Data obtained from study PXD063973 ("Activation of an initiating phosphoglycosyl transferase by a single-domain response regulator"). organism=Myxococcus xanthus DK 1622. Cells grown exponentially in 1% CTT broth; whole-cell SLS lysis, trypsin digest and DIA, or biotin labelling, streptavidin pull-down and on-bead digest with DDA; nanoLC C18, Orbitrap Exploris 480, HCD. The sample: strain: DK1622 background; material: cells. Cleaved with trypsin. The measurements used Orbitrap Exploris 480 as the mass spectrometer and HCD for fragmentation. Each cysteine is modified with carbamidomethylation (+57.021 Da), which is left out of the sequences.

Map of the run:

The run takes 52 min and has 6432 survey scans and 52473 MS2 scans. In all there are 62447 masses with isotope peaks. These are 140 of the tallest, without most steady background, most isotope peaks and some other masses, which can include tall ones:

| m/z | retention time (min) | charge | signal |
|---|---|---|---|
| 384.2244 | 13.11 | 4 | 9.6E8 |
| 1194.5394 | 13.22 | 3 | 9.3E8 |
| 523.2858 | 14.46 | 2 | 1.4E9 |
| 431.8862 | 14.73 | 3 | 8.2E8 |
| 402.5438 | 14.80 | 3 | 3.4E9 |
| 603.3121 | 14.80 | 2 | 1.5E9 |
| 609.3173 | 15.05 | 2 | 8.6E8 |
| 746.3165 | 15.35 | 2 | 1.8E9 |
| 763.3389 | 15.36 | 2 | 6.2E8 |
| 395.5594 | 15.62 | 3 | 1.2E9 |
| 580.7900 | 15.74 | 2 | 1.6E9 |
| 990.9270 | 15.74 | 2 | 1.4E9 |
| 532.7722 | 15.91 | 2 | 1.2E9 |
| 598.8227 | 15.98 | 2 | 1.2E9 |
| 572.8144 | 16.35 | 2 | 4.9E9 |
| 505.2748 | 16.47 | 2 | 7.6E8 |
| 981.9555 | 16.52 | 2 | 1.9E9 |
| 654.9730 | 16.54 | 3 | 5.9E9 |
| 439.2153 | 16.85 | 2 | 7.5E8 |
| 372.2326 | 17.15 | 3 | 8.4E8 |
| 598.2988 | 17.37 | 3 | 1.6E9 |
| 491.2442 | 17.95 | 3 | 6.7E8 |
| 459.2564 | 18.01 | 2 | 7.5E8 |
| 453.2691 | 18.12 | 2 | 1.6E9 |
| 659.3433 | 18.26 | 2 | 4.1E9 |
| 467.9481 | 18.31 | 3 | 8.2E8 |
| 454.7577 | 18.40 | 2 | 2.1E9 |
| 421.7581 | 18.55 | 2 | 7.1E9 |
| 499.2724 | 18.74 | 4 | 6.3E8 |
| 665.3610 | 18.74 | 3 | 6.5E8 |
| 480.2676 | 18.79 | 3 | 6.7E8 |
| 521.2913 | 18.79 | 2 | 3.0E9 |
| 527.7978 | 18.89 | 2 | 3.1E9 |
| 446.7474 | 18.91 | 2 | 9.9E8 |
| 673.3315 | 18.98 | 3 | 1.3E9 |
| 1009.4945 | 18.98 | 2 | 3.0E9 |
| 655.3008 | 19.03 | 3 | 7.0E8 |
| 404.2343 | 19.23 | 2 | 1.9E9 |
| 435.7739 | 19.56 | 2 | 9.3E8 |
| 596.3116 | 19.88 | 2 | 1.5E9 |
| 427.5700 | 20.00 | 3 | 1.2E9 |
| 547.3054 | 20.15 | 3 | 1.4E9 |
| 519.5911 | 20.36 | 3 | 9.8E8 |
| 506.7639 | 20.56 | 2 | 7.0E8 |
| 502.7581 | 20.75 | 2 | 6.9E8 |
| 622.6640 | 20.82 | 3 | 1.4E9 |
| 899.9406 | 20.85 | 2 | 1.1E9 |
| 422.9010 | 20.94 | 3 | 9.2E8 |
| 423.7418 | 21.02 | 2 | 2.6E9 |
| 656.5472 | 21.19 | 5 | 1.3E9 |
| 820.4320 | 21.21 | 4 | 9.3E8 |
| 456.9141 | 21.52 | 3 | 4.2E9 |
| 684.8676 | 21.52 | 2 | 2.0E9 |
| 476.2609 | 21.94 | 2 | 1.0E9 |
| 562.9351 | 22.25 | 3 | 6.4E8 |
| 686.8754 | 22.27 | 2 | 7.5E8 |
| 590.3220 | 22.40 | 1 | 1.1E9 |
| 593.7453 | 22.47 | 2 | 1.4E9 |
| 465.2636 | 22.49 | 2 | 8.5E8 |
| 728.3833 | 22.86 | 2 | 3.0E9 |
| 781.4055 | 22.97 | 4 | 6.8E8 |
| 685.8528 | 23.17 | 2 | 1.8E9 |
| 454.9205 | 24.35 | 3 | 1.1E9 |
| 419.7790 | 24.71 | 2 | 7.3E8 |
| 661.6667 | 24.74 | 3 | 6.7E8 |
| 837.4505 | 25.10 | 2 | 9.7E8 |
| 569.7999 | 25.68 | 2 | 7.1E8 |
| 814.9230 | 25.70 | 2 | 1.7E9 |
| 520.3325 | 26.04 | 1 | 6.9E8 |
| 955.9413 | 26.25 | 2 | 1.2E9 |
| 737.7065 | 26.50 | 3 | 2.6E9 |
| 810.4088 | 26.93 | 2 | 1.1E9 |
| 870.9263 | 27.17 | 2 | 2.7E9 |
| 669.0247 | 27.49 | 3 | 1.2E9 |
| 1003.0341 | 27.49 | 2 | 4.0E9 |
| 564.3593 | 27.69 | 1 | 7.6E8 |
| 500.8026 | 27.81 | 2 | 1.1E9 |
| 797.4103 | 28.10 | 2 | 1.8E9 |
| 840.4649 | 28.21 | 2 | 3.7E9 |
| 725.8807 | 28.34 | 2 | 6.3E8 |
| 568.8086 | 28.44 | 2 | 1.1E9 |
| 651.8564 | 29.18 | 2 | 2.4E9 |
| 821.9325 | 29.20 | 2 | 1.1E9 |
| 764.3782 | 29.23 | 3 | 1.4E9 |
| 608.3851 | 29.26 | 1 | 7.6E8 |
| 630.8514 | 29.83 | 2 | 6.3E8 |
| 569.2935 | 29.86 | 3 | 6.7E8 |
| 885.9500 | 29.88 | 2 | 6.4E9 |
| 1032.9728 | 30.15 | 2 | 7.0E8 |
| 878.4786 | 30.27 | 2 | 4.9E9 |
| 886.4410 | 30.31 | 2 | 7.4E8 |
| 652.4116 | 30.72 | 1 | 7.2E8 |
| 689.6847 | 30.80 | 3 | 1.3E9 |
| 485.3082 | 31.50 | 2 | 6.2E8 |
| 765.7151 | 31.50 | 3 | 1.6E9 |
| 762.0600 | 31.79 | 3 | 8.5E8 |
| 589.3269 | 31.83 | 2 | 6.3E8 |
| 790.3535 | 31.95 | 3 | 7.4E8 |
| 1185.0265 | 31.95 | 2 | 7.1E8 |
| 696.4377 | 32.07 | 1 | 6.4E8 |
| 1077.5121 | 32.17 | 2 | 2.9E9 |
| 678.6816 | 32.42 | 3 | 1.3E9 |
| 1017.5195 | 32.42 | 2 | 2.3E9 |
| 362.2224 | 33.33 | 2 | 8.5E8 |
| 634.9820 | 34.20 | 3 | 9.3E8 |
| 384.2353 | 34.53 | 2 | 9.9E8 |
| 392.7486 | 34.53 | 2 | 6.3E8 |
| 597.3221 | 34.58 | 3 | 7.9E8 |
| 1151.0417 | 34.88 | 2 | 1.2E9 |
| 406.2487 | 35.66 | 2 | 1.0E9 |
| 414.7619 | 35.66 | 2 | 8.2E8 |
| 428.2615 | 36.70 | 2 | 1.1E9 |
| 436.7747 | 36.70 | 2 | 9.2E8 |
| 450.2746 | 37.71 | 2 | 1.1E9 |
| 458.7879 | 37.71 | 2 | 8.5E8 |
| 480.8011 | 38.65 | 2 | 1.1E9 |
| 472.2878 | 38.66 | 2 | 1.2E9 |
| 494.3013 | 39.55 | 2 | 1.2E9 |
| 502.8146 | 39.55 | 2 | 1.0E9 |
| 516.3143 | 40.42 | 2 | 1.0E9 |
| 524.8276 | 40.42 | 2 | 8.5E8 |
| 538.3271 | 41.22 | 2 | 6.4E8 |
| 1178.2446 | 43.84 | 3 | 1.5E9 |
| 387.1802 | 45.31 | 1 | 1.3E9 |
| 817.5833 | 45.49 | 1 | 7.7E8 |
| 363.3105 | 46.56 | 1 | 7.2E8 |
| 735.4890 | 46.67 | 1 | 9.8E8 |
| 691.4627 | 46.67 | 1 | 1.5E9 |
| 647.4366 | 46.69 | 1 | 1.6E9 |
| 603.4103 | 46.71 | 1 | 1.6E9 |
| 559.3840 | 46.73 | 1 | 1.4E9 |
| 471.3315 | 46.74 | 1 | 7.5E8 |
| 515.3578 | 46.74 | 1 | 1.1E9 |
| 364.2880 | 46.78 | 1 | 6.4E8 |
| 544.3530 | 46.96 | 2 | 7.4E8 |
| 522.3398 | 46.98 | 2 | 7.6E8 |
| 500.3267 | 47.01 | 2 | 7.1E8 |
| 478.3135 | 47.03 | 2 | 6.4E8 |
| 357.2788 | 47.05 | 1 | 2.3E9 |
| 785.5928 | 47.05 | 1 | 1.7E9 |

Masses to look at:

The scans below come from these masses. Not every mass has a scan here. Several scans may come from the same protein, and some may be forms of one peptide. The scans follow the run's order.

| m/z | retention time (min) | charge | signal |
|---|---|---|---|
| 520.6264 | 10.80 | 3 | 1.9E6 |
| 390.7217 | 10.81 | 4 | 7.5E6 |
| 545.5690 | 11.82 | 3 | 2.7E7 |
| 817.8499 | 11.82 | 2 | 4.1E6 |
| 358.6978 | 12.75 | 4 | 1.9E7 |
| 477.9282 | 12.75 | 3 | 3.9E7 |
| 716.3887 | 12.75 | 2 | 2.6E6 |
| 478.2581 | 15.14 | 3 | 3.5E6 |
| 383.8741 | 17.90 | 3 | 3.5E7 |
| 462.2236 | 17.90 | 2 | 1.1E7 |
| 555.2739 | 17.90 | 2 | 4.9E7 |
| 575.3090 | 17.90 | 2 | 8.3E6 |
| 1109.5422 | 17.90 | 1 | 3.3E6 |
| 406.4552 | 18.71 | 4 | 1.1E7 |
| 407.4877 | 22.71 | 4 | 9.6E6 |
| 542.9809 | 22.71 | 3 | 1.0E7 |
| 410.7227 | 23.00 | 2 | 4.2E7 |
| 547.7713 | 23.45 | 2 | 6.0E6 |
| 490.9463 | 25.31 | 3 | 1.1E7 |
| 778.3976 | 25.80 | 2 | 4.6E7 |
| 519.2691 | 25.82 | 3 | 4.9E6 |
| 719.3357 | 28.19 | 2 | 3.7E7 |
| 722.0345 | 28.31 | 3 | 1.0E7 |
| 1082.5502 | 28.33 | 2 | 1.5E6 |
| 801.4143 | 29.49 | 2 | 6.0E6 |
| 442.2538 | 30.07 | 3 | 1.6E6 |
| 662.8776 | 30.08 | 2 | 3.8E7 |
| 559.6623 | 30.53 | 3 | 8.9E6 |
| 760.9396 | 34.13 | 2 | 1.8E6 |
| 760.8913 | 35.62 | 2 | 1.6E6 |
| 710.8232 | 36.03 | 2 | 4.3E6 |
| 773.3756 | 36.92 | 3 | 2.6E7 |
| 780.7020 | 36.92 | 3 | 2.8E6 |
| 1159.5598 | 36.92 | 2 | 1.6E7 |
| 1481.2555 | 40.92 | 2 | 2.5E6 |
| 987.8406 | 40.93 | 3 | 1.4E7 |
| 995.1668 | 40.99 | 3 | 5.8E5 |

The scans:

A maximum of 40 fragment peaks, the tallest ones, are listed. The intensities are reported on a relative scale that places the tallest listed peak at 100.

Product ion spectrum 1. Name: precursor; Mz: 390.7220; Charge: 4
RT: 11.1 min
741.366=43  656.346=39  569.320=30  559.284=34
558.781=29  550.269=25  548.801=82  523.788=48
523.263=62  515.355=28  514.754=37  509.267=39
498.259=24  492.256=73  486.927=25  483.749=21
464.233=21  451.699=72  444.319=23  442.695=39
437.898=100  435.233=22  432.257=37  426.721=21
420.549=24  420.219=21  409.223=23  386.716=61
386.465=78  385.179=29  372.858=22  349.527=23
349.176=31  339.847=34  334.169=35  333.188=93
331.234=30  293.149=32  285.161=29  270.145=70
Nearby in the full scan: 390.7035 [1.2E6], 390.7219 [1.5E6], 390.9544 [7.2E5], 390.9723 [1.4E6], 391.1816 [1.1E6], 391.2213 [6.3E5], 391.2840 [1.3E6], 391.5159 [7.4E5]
Peptide call: KNTAVHEAGHALLAK [fairly confident]
Source protein: ATP-dependent zinc metalloprotease FtsH (ftsH, Q1D491)
Fragment matches: 331.234 y3, 444.319 y4, 515.355 y5, 523.788 y10^2+, 349.527 y10^3+, 523.263 b10^2+, 349.176 b10^3+, 558.781 b11^2+, 372.858 b11^3+, 514.754 b10-17^2+, 550.269 b11-17^2+, 386.465 p-17^4+, 409.223 internal-TAVH, 386.716 p-17^4+ isotope, 559.284 b11^2+ isotope

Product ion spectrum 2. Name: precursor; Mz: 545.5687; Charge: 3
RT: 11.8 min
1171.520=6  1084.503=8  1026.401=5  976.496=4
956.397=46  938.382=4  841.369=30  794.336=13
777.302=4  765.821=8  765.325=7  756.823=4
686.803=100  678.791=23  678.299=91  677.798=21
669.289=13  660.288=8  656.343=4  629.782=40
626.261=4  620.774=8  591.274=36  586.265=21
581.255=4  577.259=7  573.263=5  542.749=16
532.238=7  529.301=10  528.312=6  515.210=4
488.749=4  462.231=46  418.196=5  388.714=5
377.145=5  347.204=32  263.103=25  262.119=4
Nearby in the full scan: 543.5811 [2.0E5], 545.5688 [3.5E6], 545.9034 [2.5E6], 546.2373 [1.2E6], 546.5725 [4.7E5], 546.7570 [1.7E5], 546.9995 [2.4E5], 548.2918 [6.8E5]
Peptide call: DFNSSKDYSEDTAR [confident]
Source protein: ATP-dependent zinc metalloprotease FtsH (ftsH, Q1D491)
Fragment matches: 347.204 y3, 462.231 y4, 591.274 y5, 841.369 y7, 956.397 y8, 542.749 y9^2+, 1171.520 y10, 586.265 y10^2+, 629.782 y11^2+, 686.803 y12^2+, 263.103 b2, 377.145 b3, 794.336 b7, 573.263 y5-18, 938.382 y8-18, 577.259 y10-18^2+, 620.774 y11-18^2+, 677.798 y12-18^2+, 777.302 b7-17, 262.119 internal-FN, 418.196 internal-SSKD

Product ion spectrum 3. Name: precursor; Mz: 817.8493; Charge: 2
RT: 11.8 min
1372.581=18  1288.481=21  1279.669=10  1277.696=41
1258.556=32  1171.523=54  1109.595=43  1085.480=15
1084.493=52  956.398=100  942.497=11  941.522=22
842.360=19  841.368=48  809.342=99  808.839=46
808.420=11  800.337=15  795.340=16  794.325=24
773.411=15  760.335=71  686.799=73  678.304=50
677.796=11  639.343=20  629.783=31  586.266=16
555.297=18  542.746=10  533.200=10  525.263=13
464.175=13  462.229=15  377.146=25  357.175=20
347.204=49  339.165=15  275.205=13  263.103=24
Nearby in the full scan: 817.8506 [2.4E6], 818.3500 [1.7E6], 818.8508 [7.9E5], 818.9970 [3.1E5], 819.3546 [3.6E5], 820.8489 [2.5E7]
Same neutral mass as scan 2, at another charge and at about the same time. Recurring here: scan 2's y4, y7, y8, y9^2+, y10, y10^2+, y11^2+ and y12^2+.
Peptide call: DFNSSKDYSEDTAR [confident]
Source protein: ATP-dependent zinc metalloprotease FtsH (ftsH, Q1D491)
Fragment matches: 347.204 y3, 462.229 y4, 678.304 y6, 841.368 y7, 956.398 y8, 1084.493 y9, 542.746 y9^2+, 1171.523 y10, 586.266 y10^2+, 1258.556 y11, 629.783 y11^2+, 1372.581 y12, 686.799 y12^2+, 760.335 y13^2+, 263.103 b2, 377.146 b3, 464.175 b4, 794.325 b7, 1288.481 b11, 677.796 y12-18^2+, 533.200 b5-18, 808.839 p-18^2+, 809.342 p-17^2+

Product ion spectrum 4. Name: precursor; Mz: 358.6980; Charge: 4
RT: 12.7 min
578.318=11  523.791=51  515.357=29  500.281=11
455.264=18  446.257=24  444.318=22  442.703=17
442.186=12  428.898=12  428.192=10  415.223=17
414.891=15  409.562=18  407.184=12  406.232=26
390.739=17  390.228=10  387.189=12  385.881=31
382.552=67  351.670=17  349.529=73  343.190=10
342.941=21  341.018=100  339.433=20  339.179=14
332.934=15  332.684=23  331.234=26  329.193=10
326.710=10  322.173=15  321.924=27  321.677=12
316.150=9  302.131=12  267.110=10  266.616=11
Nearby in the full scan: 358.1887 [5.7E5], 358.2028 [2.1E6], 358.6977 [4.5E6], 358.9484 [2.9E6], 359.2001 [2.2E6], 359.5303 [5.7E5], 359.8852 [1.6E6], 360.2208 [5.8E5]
Against scan 1, the neutral mass is about 128.10 Da lighter. Recurring here: that scan's y3, y4, y5, y10^2+ and y10^3+.
Peptide call: NTAVHEAGHALLAK [confident]
Source protein: ATP-dependent zinc metalloprotease FtsH (ftsH, Q1D491)
Fragment matches: 331.234 y3, 444.318 y4, 515.357 y5, 326.710 y6^2+, 390.739 y8^2+, 455.264 y9^2+, 523.791 y10^2+, 349.529 y10^3+, 382.552 y11^3+, 406.232 y12^3+, 446.257 y9-18^2+, 267.110 internal-HE

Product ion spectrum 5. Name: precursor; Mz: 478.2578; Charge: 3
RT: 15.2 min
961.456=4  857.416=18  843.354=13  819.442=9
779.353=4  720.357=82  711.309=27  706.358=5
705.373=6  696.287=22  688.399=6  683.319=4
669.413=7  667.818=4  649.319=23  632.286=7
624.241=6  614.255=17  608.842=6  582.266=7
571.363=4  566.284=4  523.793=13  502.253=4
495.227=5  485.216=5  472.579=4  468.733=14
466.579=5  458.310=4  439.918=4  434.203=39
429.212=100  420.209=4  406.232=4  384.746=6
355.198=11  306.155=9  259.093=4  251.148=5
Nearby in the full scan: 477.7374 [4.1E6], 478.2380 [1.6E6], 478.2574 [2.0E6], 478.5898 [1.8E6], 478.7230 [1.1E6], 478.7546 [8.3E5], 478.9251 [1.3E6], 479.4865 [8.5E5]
Peptide call: N[Deamidated]TAVHEAGHALLAK [doubtful]
Source protein: ATP-dependent zinc metalloprotease FtsH (ftsH, Q1D491), if the peptide is right
Fragment matches: 523.793 y10^2+, 608.842 y12^2+, 406.232 y12^3+, 439.918 y13^3+, 495.227 b10^2+, 472.579 p-17^3+

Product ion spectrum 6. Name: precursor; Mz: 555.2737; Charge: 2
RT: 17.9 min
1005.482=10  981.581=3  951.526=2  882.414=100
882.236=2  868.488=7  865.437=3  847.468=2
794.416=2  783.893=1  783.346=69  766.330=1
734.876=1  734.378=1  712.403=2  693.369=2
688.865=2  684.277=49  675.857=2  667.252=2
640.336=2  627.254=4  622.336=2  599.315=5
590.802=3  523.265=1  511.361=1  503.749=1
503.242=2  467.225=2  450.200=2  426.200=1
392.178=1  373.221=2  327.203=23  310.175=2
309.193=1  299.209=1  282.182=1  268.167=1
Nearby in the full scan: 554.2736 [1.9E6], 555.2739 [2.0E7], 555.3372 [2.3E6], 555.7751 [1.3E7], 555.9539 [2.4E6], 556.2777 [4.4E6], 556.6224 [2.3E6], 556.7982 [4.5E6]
Peptide call: NIVVGCYER [confident]
Source protein: ATP-dependent zinc metalloprotease FtsH (ftsH, Q1D491)
Fragment matches: 467.225 y3, 627.254 y4, 684.277 y5, 783.346 y6, 392.178 y6^2+, 882.414 y7, 327.203 b3, 450.200 y3-17, 667.252 y5-17, 309.193 b3-18, 310.175 b3-17, 299.209 a3

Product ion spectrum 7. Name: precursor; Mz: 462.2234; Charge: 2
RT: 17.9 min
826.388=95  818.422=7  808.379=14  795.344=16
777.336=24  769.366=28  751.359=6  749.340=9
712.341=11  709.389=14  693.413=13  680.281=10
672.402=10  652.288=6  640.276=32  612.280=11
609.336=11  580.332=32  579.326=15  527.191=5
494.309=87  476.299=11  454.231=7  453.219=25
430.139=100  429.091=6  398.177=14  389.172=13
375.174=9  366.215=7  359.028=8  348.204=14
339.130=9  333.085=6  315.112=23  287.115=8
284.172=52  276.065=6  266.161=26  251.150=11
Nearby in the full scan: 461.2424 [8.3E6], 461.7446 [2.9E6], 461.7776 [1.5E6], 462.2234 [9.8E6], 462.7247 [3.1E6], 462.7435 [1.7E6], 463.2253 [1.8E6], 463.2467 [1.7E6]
Peptide call: PGCDPLHK [confident]
Source protein: ATP-dependent zinc metalloprotease FtsH (ftsH, Q1D491)
Fragment matches: 284.172 y2, 494.309 y4, 609.336 y5, 769.366 y6, 826.388 y7, 315.112 b3, 430.139 b4, 527.191 b5, 640.276 b6, 777.336 b7, 389.172 b7^2+, 266.161 y2-18, 476.299 y4-18, 751.359 y6-18, 808.379 y7-18, 287.115 a3, 612.280 a6, 749.340 a7, 453.219 p-18^2+, 251.150 internal-LH, 276.065 internal-CD, 333.085 internal-GCD, 348.204 internal-PLH

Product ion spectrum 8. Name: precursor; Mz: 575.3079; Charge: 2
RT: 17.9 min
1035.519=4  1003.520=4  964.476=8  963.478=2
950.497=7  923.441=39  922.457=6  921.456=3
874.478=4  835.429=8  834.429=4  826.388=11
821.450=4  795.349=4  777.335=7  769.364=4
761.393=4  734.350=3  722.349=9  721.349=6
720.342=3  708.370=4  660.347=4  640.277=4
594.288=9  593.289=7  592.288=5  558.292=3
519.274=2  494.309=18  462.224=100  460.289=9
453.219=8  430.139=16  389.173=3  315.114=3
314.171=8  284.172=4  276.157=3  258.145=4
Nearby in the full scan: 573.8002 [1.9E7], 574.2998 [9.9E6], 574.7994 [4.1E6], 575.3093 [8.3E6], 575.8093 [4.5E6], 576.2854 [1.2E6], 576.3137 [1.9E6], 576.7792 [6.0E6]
Compared with scan 7, this peptide measures about 226.17 Da heavier. The two peak together, so the shorter may have broken off the longer in the ion source. The peaks in common include that scan's y2, y4, y6 and y7.
Peptide call: LLPGCDPLHK [confident]
Source protein: ATP-dependent zinc metalloprotease FtsH (ftsH, Q1D491)
Fragment matches: 284.172 y2, 494.309 y4, 769.364 y6, 826.388 y7, 923.441 y8, 462.224 y8^2+, 453.219 y8-18^2+, 315.114 internal-PGC, 430.139 internal-PGCD, 640.277 internal-PGCDPL

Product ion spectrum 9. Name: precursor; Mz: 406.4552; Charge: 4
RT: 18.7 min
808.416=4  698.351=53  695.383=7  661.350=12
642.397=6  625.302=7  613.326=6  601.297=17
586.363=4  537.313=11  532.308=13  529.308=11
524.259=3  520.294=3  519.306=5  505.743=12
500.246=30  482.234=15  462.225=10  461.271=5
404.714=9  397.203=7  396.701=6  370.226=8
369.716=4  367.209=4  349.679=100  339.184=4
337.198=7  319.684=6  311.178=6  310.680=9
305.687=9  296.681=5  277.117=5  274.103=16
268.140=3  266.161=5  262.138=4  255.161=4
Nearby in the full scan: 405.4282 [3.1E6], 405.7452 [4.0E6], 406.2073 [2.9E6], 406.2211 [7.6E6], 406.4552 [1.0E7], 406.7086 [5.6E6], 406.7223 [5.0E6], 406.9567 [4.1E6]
Peptide call: ERVDLSDFEAAKDK [confident]
Source protein: ATP-dependent zinc metalloprotease FtsH (ftsH, Q1D491)
Fragment matches: 262.138 y2, 461.271 y4, 532.308 y5, 661.350 y6, 808.416 y7, 404.714 y7^2+, 462.225 y8^2+, 505.743 y9^2+, 500.246 b4, 613.326 b5, 268.140 b2-18, 367.209 b3-18, 482.234 b4-18

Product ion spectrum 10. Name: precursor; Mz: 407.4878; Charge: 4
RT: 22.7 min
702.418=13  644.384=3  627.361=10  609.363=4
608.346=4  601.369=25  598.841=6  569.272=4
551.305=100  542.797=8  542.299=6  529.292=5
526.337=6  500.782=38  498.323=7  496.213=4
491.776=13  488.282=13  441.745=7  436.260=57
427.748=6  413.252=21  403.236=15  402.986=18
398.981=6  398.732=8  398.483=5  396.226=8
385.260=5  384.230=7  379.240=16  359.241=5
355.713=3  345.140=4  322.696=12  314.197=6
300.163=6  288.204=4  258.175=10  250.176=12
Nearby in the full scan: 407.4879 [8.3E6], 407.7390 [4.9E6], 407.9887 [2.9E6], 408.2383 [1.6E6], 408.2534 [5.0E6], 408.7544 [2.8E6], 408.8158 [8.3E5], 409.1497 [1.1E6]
Peptide call: GKNLLTENIEALRR [confident]
Source protein: ATP-dependent zinc metalloprotease FtsH (ftsH, Q1D491)
Fragment matches: 258.175 y4^2+, 644.384 y5, 322.696 y5^2+, 379.240 y6^2+, 436.260 y7^2+, 500.782 y8^2+, 551.305 y9^2+, 300.163 b3, 413.252 b4, 526.337 b5, 314.197 b6^2+, 498.323 y4-17, 627.361 y5-17, 427.748 y7-17^2+, 491.776 y8-18^2+, 542.299 y9-18^2+, 542.797 y9-17^2+, 598.841 y10-18^2+, 396.226 b4-17, 402.986 p-18^4+, 403.236 p-17^4+, 345.140 internal-TEN

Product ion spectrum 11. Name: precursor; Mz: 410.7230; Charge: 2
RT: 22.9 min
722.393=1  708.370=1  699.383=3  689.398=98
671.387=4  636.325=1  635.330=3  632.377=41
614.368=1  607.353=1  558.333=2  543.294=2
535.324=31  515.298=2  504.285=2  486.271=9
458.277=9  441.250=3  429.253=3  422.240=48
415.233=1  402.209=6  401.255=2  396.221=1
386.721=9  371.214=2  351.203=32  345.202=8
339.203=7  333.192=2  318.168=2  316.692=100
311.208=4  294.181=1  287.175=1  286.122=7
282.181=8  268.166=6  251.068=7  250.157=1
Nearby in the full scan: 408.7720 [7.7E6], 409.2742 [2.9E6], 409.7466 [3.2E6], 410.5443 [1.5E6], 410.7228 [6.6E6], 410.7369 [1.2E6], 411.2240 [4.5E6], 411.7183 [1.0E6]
Peptide call: MGPLAFGK [confident]
Source protein: ATP-dependent zinc metalloprotease FtsH (ftsH, Q1D491)
Fragment matches: 351.203 y3, 422.240 y4, 535.324 y5, 268.166 y5^2+, 632.377 y6, 316.692 y6^2+, 689.398 y7, 345.202 y7^2+, 286.122 b3, 333.192 y3-18, 402.209 p-17^2+, 282.181 internal-PLA, 339.203 internal-GPLA, 429.253 internal-PLAF, 486.271 internal-PLAFG

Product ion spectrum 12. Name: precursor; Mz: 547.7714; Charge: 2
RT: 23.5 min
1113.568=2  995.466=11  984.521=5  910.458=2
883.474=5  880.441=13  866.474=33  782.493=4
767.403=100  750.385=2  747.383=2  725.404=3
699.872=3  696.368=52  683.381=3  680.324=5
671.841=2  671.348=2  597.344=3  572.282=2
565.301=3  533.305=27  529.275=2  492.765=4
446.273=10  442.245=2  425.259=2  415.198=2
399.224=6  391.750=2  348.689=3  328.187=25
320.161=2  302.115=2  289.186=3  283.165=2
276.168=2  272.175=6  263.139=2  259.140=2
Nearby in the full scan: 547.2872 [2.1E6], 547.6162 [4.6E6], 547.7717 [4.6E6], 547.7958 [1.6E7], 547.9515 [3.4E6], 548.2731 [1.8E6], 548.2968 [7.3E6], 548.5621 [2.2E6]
Peptide call: VDLSDFEAAK [confident]
Source protein: ATP-dependent zinc metalloprotease FtsH (ftsH, Q1D491)
Fragment matches: 289.186 y3, 565.301 y5, 680.324 y6, 880.441 y8, 995.466 y9, 328.187 b3

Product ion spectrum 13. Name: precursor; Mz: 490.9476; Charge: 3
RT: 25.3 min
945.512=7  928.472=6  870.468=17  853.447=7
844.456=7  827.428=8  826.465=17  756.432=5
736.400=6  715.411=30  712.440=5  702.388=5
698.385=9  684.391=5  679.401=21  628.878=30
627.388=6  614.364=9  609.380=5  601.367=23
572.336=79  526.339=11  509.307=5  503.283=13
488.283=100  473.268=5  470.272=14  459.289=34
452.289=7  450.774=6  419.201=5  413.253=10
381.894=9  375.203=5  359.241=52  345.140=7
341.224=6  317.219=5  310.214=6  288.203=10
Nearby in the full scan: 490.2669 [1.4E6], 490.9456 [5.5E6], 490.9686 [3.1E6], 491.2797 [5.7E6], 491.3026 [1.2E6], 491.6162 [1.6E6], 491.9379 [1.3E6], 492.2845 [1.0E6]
Compared with scan 10, the neutral mass is about 156.10 Da lighter. Recurring here: that scan's b4 and b5. Shifted by that mass: scan 10's y5 to 488.283 (y4 here).
Peptide call: GKNLLTENIEALR [confident]
Source protein: ATP-dependent zinc metalloprotease FtsH (ftsH, Q1D491)
Fragment matches: 288.203 y2, 359.241 y3, 488.283 y4, 601.367 y5, 715.411 y6, 844.456 y7, 945.512 y8, 413.253 b4, 526.339 b5, 627.388 b6, 756.432 b7, 870.468 b8, 470.272 y4-18, 698.385 y6-17, 827.428 y7-17, 928.472 y8-17, 509.307 b5-17, 609.380 b6-18, 853.447 b8-17, 345.140 internal-TEN

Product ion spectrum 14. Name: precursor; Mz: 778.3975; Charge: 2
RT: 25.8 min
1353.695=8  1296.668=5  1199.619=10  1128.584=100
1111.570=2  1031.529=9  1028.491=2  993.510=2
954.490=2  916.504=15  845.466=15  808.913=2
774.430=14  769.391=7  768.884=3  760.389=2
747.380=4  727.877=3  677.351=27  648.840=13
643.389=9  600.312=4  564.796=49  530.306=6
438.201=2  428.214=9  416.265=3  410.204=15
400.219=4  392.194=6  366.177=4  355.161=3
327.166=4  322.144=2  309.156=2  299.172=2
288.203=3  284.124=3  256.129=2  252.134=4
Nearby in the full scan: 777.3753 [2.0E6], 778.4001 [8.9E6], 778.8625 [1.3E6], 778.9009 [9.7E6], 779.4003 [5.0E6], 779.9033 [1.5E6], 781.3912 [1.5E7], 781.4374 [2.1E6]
Peptide call: TTGPAPDAAMLNQLR [confident]
Source protein: ATP-dependent zinc metalloprotease FtsH (ftsH, Q1D491)
Fragment matches: 288.203 y2, 416.265 y3, 530.306 y4, 643.389 y5, 774.430 y6, 845.466 y7, 916.504 y8, 1031.529 y9, 1128.584 y10, 564.796 y10^2+, 1199.619 y11, 600.312 y11^2+, 1296.668 y12, 648.840 y12^2+, 1353.695 y13, 677.351 y13^2+, 727.877 y14^2+, 428.214 b5, 410.204 b5-18, 400.219 a5, 769.391 p-18^2+, 256.129 internal-TGP, 284.124 internal-APD, 327.166 internal-TGPA, 355.161 internal-APDA

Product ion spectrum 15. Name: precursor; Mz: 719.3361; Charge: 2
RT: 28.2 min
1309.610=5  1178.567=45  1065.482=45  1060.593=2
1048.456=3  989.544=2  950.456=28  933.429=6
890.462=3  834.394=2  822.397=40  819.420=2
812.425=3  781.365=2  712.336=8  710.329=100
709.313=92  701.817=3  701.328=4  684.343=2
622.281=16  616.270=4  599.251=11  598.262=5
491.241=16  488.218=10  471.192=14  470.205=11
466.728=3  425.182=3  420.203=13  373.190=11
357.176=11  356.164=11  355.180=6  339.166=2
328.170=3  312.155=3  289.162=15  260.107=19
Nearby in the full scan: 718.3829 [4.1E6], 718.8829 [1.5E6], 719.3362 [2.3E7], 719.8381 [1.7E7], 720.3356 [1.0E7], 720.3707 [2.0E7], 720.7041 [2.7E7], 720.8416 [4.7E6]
Peptide call: QMLDQISMAMGGR [confident]
Source protein: ATP-dependent zinc metalloprotease FtsH (ftsH, Q1D491)
Fragment matches: 289.162 y3, 420.203 y4, 491.241 y5, 622.281 y6, 709.313 y7, 822.397 y8, 950.456 y9, 1065.482 y10, 1178.567 y11, 1309.610 y12, 260.107 b2, 373.190 b3, 488.218 b4, 933.429 y9-17, 466.728 y9-18^2+, 1048.456 y10-17, 355.180 b3-18, 356.164 b3-17, 470.205 b4-18, 471.192 b4-17, 598.262 b5-18, 599.251 b5-17, 712.336 b6-17, 710.329 p-18^2+, 357.176 internal-LDQ

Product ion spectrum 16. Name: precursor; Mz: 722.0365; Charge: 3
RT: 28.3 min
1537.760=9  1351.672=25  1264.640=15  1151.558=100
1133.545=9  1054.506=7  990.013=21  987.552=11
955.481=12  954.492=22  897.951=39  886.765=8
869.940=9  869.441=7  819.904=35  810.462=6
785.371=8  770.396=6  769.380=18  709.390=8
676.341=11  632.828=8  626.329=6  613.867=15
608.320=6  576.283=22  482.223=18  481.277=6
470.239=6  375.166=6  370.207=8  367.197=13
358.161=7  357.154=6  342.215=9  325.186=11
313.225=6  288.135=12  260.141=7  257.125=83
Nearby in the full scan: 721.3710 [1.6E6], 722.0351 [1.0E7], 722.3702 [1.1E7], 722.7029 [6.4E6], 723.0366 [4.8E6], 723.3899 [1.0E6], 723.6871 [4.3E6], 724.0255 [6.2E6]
Peptide call: GQALGVTWSLPTEDKVN[Deamidated]GYK [confident]
Source protein: ATP-dependent zinc metalloprotease FtsH (ftsH, Q1D491)
Fragment matches: 367.197 y3, 482.223 y4, 709.390 y6, 1054.506 y9, 1151.558 y10, 576.283 y10^2+, 1264.640 y11, 632.828 y11^2+, 1351.672 y12, 676.341 y12^2+, 1537.760 y13, 769.380 y13^2+, 819.904 y14^2+, 869.441 y15^2+, 897.951 y16^2+, 954.492 y17^2+, 990.013 y18^2+, 257.125 b3, 370.207 b4, 1133.545 y10-18, 342.215 a4, 260.141 internal-TW-28, 288.135 internal-TW, 357.154 internal-TWS-18, 375.166 internal-TWS, 869.940 y15^2+ isotope

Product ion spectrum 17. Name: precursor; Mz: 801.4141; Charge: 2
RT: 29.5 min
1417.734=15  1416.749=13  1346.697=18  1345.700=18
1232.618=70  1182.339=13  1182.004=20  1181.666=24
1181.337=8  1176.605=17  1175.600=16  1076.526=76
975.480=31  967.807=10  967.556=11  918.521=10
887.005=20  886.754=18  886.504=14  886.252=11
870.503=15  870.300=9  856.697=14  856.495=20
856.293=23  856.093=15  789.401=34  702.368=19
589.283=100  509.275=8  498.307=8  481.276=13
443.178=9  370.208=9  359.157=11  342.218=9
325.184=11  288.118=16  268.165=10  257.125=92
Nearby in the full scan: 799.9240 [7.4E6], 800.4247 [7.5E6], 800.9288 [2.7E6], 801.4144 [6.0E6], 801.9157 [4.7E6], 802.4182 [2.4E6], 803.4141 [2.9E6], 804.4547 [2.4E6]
Compared with scan 16, the neutral mass is about 562.27 Da lighter. Shared peaks include scan 16's b3 and b4. Moved by the same mass: that scan's y10 to 589.283 (y5 here), y11 to 702.368 (y6 here), y12 to 789.401 (y7 here), y13 to 975.480 (y8 here).
Peptide call: GQALGVTWSLPTEDK [confident]
Source protein: ATP-dependent zinc metalloprotease FtsH (ftsH, Q1D491)
Fragment matches: 589.283 y5, 702.368 y6, 789.401 y7, 975.480 y8, 1076.526 y9, 1175.600 y10, 1232.618 y11, 1345.700 y12, 1416.749 y13, 257.125 b3, 370.208 b4, 509.275 b6-17, 443.178 internal-PTED, 1176.605 y10 isotope, 1346.697 y12 isotope

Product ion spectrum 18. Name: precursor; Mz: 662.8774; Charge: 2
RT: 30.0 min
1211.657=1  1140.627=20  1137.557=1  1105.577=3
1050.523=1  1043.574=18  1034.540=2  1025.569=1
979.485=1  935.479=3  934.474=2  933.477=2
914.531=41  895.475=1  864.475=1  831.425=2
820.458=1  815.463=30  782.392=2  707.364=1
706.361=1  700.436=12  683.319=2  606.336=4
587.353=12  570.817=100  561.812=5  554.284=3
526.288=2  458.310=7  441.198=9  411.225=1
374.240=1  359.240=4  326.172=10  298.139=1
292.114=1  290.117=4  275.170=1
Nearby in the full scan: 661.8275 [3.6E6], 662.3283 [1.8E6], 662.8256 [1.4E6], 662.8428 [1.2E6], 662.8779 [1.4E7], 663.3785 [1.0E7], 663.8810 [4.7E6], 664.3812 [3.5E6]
Peptide call: LAPEVDLEVIAR [confident]
Source protein: ATP-dependent zinc metalloprotease FtsH (ftsH, Q1D491)
Fragment matches: 359.240 y3, 458.310 y4, 587.353 y5, 700.436 y6, 815.463 y7, 914.531 y8, 1043.574 y9, 1140.627 y10, 570.817 y10^2+, 1211.657 y11, 606.336 y11^2+, 411.225 b4, 1025.569 y9-18, 561.812 y10-18^2+, 298.139 internal-APE, 326.172 internal-PEV, 441.198 internal-PEVD, 554.284 internal-PEVDL

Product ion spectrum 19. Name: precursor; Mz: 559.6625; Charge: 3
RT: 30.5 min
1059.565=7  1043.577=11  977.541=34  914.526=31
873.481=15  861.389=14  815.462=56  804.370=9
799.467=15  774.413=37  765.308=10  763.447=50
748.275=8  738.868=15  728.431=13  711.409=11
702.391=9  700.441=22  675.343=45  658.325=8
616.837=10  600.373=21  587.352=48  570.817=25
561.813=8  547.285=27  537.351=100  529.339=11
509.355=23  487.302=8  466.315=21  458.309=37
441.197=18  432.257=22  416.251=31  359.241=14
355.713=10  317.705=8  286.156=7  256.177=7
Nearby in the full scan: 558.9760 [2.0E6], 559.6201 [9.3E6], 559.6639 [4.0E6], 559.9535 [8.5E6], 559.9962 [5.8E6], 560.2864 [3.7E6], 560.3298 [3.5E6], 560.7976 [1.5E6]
Relative to scan 18, this peptide measures about 352.23 Da heavier. Shared peaks include scan 18's y3, y4, y5, y6, y7, y8, y9 and y10^2+. Moved by the same mass: scan 18's b4 to 763.447 (b7 here).
Peptide call: RVPLAPEVDLEVIAR [confident]
Source protein: ATP-dependent zinc metalloprotease FtsH (ftsH, Q1D491)
Fragment matches: 359.241 y3, 458.309 y4, 587.352 y5, 700.441 y6, 815.462 y7, 914.526 y8, 1043.577 y9, 570.817 y10^2+, 711.409 y13^2+, 256.177 b2, 466.315 b4, 537.351 b5, 317.705 b6^2+, 763.447 b7, 977.541 b9, 561.813 y10-18^2+, 509.355 a5, 441.197 internal-PEVD

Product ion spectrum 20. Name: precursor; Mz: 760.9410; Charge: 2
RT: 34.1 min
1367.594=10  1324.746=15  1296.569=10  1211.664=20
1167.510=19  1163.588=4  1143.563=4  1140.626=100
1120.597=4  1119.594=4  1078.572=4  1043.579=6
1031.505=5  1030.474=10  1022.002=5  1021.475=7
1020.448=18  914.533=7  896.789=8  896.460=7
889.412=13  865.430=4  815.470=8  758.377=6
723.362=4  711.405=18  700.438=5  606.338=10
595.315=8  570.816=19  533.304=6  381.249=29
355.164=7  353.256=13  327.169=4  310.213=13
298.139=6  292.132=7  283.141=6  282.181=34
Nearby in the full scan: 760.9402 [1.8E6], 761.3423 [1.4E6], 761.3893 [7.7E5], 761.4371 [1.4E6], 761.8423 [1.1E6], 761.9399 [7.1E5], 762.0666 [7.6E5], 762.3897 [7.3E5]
Against scan 19, this peptide measures about 156.10 Da lighter. The peaks in common include that scan's y6, y7, y8, y9, y10^2+ and y13^2+. Shifted by that mass: that scan's b4 to 310.213 (b3 here), b5 to 381.249 (b4 here).
Peptide call: VPLAPEVDLEVIAR [confident]
Source protein: ATP-dependent zinc metalloprotease FtsH (ftsH, Q1D491)
Fragment matches: 700.438 y6, 815.470 y7, 914.533 y8, 1043.579 y9, 1140.626 y10, 570.816 y10^2+, 1211.664 y11, 606.338 y11^2+, 1324.746 y12, 711.405 y13^2+, 310.213 b3, 381.249 b4, 353.256 a4, 282.181 internal-PLA, 298.139 internal-APE

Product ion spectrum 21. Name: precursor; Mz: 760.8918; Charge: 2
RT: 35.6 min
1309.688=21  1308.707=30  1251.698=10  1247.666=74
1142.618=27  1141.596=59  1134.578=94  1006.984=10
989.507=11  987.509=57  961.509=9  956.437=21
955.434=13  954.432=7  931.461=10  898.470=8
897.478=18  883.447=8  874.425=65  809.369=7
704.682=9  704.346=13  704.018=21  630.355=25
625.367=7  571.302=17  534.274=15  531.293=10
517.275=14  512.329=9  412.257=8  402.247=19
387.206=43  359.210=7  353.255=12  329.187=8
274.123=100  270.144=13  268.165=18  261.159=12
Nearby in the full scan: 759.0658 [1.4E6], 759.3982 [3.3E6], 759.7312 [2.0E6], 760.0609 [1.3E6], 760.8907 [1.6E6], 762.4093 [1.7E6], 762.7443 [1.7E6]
Peptide call: CIIFIDEIDAVGR [confident]
Source protein: ATP-dependent zinc metalloprotease FtsH (ftsH, Q1D491)
Fragment matches: 402.247 y4, 517.275 y5, 630.355 y6, 874.425 y8, 987.509 y9, 1134.578 y10, 1247.666 y11, 274.123 b2, 387.206 b3, 534.274 b4, 359.210 a3, 261.159 internal-IF

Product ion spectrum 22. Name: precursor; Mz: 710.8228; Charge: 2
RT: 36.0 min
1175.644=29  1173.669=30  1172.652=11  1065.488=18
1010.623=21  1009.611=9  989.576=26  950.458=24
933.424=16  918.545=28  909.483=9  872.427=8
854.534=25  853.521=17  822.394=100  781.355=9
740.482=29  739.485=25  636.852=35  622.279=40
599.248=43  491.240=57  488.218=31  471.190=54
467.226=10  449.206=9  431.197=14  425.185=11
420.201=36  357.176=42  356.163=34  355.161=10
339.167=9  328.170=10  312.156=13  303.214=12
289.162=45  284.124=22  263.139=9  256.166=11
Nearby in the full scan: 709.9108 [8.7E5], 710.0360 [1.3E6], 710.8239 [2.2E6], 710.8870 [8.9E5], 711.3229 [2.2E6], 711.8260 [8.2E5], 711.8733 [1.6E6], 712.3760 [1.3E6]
Against scan 15, this peptide measures about 17.03 Da lighter. Shared peaks include scan 15's y3, y4, y5, y6, y8, y9 and y10. Shifted by that mass: that scan's b3 to 356.163, b4 to 471.190.
Peptide call: [Gln->pyro-Glu]-QMLDQISMAMGGR [confident]
Source protein: ATP-dependent zinc metalloprotease FtsH (ftsH, Q1D491)
Fragment matches: 289.162 y3, 420.201 y4, 491.240 y5, 622.279 y6, 355.161 y7^2+, 822.394 y8, 950.458 y9, 1065.488 y10, 356.163 b3, 471.190 b4, 599.248 b5, 933.424 y9-17, 781.355 b7-18, 328.170 a3, 357.176 internal-LDQ, 488.218 internal-MLDQ
Another precursor seems to contribute: FVYGVNPVLAALR [z=2] - 467.226 b4, 739.485 y7, 853.521 y8, 1009.611 y10

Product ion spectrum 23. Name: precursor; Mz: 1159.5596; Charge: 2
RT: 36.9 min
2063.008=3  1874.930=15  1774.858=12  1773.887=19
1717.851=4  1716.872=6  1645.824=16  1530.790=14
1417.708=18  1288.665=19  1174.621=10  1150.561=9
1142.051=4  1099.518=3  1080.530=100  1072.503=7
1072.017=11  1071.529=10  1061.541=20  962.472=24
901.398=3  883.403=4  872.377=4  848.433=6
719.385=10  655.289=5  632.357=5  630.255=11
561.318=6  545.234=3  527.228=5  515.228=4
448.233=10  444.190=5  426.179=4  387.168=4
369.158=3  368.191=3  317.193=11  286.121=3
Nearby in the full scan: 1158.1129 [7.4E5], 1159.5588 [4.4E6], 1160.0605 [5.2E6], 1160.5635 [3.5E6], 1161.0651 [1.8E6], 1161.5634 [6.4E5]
Peptide call: GTPGMTGADLENLVNESALMAAR [confident]
Source protein: ATP-dependent zinc metalloprotease FtsH (ftsH, Q1D491)
Fragment matches: 317.193 y3, 448.233 y4, 561.318 y5, 632.357 y6, 719.385 y7, 848.433 y8, 962.472 y9, 1061.541 y10, 1174.621 y11, 1288.665 y12, 1417.708 y13, 1530.790 y14, 1645.824 y15, 1716.872 y16, 1773.887 y17, 1874.930 y18, 2063.008 y20, 1080.530 y21^2+, 444.190 b5, 545.234 b6, 901.398 b10, 1071.529 y21-18^2+, 1072.017 y21-17^2+, 426.179 b5-18, 527.228 b6-18, 655.289 b8-18, 883.403 b10-18, 1150.561 p-18^2+, 286.121 internal-PGM, 387.168 internal-TPGM, 515.228 internal-PGMTGA

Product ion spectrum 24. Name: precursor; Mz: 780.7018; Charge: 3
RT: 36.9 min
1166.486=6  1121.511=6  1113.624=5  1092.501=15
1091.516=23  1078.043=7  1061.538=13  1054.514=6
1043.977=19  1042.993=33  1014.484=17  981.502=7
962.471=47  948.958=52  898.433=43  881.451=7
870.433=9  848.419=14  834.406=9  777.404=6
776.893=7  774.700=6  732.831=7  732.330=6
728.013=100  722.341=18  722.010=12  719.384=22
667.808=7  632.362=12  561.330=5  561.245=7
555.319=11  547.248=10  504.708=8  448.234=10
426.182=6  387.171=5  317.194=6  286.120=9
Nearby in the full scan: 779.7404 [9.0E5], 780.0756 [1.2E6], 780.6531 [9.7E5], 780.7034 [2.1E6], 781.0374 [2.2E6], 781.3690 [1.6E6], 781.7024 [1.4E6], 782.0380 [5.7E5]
Relative to scan 23, this peptide measures about 21.98 Da heavier. Recurring here: that scan's y3, y4, y6, y7, y8, y9 and y10. Shifted by that mass, divided by the ion's charge: that scan's y21^2+ to 1091.516.
Peptide call: GTPGMTGADLENLVNESALMAAR plus a sodium ion in place of a proton (+21.982 Da), site not determined [fairly confident]
Source protein: ATP-dependent zinc metalloprotease FtsH (ftsH, Q1D491)
Fragment matches: 317.194 y3, 448.234 y4, 632.362 y6, 719.384 y7, 848.419 y8, 962.471 y9, 1061.538 y10, 776.893 y14^2+, 834.406 y15^2+, 898.433 y17^2+, 948.958 y18^2+, 1014.484 y19^2+, 1042.993 y20^2+, 1091.516 y21^2+, 728.013 y21^3+, 1166.486 b12, 426.182 b5-18, 774.700 p-18^3+, 286.120 internal-PGM, 387.171 internal-TPGM

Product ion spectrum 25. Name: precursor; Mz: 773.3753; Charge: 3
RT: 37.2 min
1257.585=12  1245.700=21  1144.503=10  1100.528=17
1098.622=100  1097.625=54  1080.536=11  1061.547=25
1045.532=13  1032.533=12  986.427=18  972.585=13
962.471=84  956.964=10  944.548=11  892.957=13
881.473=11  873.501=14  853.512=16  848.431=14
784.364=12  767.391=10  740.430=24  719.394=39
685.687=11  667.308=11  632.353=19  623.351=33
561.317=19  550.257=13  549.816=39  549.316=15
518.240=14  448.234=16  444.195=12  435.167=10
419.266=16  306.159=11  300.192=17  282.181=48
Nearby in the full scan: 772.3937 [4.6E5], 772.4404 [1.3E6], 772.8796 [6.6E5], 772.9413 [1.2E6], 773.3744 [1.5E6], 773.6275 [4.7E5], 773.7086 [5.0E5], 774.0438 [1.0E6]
Same neutral mass as scan 23, in a different charge state and at about the same time. Shared peaks include that scan's y4, y5, y6, y7, y8, y9, y10 and y21^2+.
Peptide call: GTPGMTGADLENLVNESALMAAR [fairly confident]
Source protein: ATP-dependent zinc metalloprotease FtsH (ftsH, Q1D491)
Fragment matches: 448.234 y4, 561.317 y5, 632.353 y6, 719.394 y7, 848.431 y8, 962.471 y9, 1061.547 y10, 1080.536 y21^2+, 444.195 b5, 1144.503 b12, 1257.585 b13, 767.391 p-18^3+

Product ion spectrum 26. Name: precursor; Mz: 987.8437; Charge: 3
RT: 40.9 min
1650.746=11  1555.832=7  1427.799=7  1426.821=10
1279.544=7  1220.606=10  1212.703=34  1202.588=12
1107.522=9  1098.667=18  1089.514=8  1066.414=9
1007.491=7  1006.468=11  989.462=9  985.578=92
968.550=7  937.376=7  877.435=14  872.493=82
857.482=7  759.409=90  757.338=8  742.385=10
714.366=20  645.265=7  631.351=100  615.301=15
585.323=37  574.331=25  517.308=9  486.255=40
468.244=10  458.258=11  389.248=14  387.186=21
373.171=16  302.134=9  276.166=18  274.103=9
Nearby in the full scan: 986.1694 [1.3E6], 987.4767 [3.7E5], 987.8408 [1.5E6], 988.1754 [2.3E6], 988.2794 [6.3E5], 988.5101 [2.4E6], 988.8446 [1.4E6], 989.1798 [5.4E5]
Peptide call: VSDALVEYETLDAEDVNILLQGGQLTR [confident]
Source protein: ATP-dependent zinc metalloprotease FtsH (ftsH, Q1D491)
Fragment matches: 276.166 y2, 389.248 y3, 517.308 y4, 574.331 y5, 631.351 y6, 759.409 y7, 872.493 y8, 985.578 y9, 1098.667 y10, 1212.703 y11, 1555.832 y14, 302.134 b3, 373.171 b4, 486.255 b5, 585.323 b6, 714.366 b7, 877.435 b8, 1006.468 b9, 1107.522 b10, 1220.606 b11, 1650.746 b15, 742.385 y7-17, 968.550 y9-17, 468.244 b5-18, 1089.514 b10-18, 1202.588 b11-18, 458.258 a5, 274.103 internal-SDA, 387.186 internal-SDAL

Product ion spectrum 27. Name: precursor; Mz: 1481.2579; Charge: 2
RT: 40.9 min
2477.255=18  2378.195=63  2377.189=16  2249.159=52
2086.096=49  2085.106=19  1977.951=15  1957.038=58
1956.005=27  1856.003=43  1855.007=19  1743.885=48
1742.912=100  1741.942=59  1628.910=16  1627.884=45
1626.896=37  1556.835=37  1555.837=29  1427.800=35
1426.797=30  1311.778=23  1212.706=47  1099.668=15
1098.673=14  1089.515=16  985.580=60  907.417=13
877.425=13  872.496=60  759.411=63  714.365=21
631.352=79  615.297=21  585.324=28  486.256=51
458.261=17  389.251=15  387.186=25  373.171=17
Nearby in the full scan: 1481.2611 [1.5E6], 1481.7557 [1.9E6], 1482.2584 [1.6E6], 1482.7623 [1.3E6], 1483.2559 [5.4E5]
The same neutral mass as scan 26, in a different charge state and at about the same time. Recurring here: scan 26's y3, y6, y7, y8, y9, y10, y11 and y14.
Peptide call: VSDALVEYETLDAEDVNILLQGGQLTR [confident]
Source protein: ATP-dependent zinc metalloprotease FtsH (ftsH, Q1D491)
Fragment matches: 389.251 y3, 631.352 y6, 759.411 y7, 872.496 y8, 985.580 y9, 1098.673 y10, 1212.706 y11, 1311.778 y12, 1426.797 y13, 1555.837 y14, 1626.896 y15, 1855.007 y17, 2085.106 y19, 2377.189 y21, 373.171 b4, 486.256 b5, 585.324 b6, 714.365 b7, 877.425 b8, 1089.515 b10-18, 458.261 a5, 387.186 internal-SDAL, 1099.668 y10 isotope, 1427.800 y13 isotope, 1556.835 y14 isotope

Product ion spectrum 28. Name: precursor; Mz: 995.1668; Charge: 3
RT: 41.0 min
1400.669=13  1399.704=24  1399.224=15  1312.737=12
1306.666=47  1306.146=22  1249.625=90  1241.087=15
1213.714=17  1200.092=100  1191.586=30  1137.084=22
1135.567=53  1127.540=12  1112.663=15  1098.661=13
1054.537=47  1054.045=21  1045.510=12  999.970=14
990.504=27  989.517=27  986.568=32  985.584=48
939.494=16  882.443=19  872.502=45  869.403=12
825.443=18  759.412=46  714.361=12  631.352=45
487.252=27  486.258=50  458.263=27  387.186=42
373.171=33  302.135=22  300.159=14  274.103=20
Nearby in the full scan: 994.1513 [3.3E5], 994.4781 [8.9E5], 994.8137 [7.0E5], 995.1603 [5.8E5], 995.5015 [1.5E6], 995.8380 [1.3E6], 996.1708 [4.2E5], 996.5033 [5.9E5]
Relative to scan 26, this peptide measures about 21.97 Da heavier. Shared peaks include that scan's b4, b5, b7, y6, y7, y8, y9 and y10.
Peptide call: VSDALVEYETLDAEDVNILLQGGQLTR and a sodium ion in place of a proton (+21.982 Da), position not fixed by the fragments [fairly confident]
Source protein: ATP-dependent zinc metalloprotease FtsH (ftsH, Q1D491)
Fragment matches: 631.352 y6, 759.412 y7, 872.502 y8, 985.584 y9, 1098.661 y10, 882.443 y16^2+, 989.517 y18^2+, 1054.045 y19^2+, 1135.567 y20^2+, 1200.092 y21^2+, 1249.625 y22^2+, 1306.146 y23^2+, 1399.224 y25^2+, 302.135 b3, 373.171 b4, 486.258 b5, 714.361 b7, 1045.510 y19-17^2+, 1191.586 y21-17^2+, 1241.087 y22-17^2+, 458.263 a5, 274.103 internal-SDA, 387.186 internal-SDAL, 1054.537 y19^2+ isotope

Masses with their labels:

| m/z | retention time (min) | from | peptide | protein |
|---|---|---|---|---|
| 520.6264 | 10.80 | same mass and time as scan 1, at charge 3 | KNTAVHEAGHALLAK | ftsH |
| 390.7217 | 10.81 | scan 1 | KNTAVHEAGHALLAK | ftsH |
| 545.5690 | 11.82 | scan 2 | DFNSSKDYSEDTAR | ftsH |
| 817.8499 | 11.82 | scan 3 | DFNSSKDYSEDTAR | ftsH |
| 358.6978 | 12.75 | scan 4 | NTAVHEAGHALLAK | ftsH |
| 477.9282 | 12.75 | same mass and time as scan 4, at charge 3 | NTAVHEAGHALLAK | ftsH |
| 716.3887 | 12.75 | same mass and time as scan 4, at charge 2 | NTAVHEAGHALLAK | ftsH |
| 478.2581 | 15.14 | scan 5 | N[Deamidated]TAVHEAGHALLAK (only a guess) | ftsH, if the peptide is right |
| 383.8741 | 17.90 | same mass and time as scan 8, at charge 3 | LLPGCDPLHK | ftsH |
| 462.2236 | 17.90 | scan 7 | PGCDPLHK | ftsH |
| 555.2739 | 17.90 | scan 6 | NIVVGCYER | ftsH |
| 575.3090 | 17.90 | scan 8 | LLPGCDPLHK | ftsH |
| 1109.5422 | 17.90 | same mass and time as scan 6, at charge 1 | NIVVGCYER | ftsH |
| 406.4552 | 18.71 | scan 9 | ERVDLSDFEAAKDK | ftsH |
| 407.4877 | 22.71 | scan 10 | GKNLLTENIEALRR | ftsH |
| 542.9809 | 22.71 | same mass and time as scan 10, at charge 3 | GKNLLTENIEALRR | ftsH |
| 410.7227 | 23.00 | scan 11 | MGPLAFGK | ftsH |
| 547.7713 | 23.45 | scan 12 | VDLSDFEAAK | ftsH |
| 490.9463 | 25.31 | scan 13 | GKNLLTENIEALR | ftsH |
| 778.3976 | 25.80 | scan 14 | TTGPAPDAAMLNQLR | ftsH |
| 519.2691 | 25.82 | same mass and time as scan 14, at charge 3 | TTGPAPDAAMLNQLR | ftsH |
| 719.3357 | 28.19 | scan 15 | QMLDQISMAMGGR | ftsH |
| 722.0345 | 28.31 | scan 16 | GQALGVTWSLPTEDKVN[Deamidated]GYK | ftsH |
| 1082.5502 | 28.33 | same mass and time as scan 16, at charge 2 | GQALGVTWSLPTEDKVN[Deamidated]GYK | ftsH |
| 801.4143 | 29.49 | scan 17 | GQALGVTWSLPTEDK | ftsH |
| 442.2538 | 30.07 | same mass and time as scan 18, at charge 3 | LAPEVDLEVIAR | ftsH |
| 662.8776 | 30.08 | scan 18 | LAPEVDLEVIAR | ftsH |
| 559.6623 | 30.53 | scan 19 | RVPLAPEVDLEVIAR | ftsH |
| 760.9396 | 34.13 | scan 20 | VPLAPEVDLEVIAR | ftsH |
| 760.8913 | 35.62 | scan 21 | CIIFIDEIDAVGR | ftsH |
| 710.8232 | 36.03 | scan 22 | [Gln->pyro-Glu]-QMLDQISMAMGGR | ftsH |
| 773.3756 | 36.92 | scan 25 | GTPGMTGADLENLVNESALMAAR | ftsH |
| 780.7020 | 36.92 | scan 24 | GTPGMTGADLENLVNESALMAAR + a sodium ion in place of a proton (+21.982 Da) (site open) | ftsH |
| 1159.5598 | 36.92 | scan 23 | GTPGMTGADLENLVNESALMAAR | ftsH |
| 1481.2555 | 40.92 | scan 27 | VSDALVEYETLDAEDVNILLQGGQLTR | ftsH |
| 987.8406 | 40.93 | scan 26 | VSDALVEYETLDAEDVNILLQGGQLTR | ftsH |
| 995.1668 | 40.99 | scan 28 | VSDALVEYETLDAEDVNILLQGGQLTR with a sodium ion in place of a proton (+21.982 Da); the site is not settled | ftsH |

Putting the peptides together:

- Scans 1, 2, 3, 4, 6, 7, 8, 9, 10, 11, 12, 13, 14, 15, 16, 17, 18, 19, 20, 21, 22, 23, 24, 25, 26, 27 and 28: 21 peptides of ATP-dependent zinc metalloprotease FtsH (ftsH, Q1D491). These scans cover residues 72-86, 249-261, 340-377, 381-394, 412-436, 443-462, 464-476, 514-521, 531-544 and 552-601 of its 638 residues. Scan 5 may belong here too.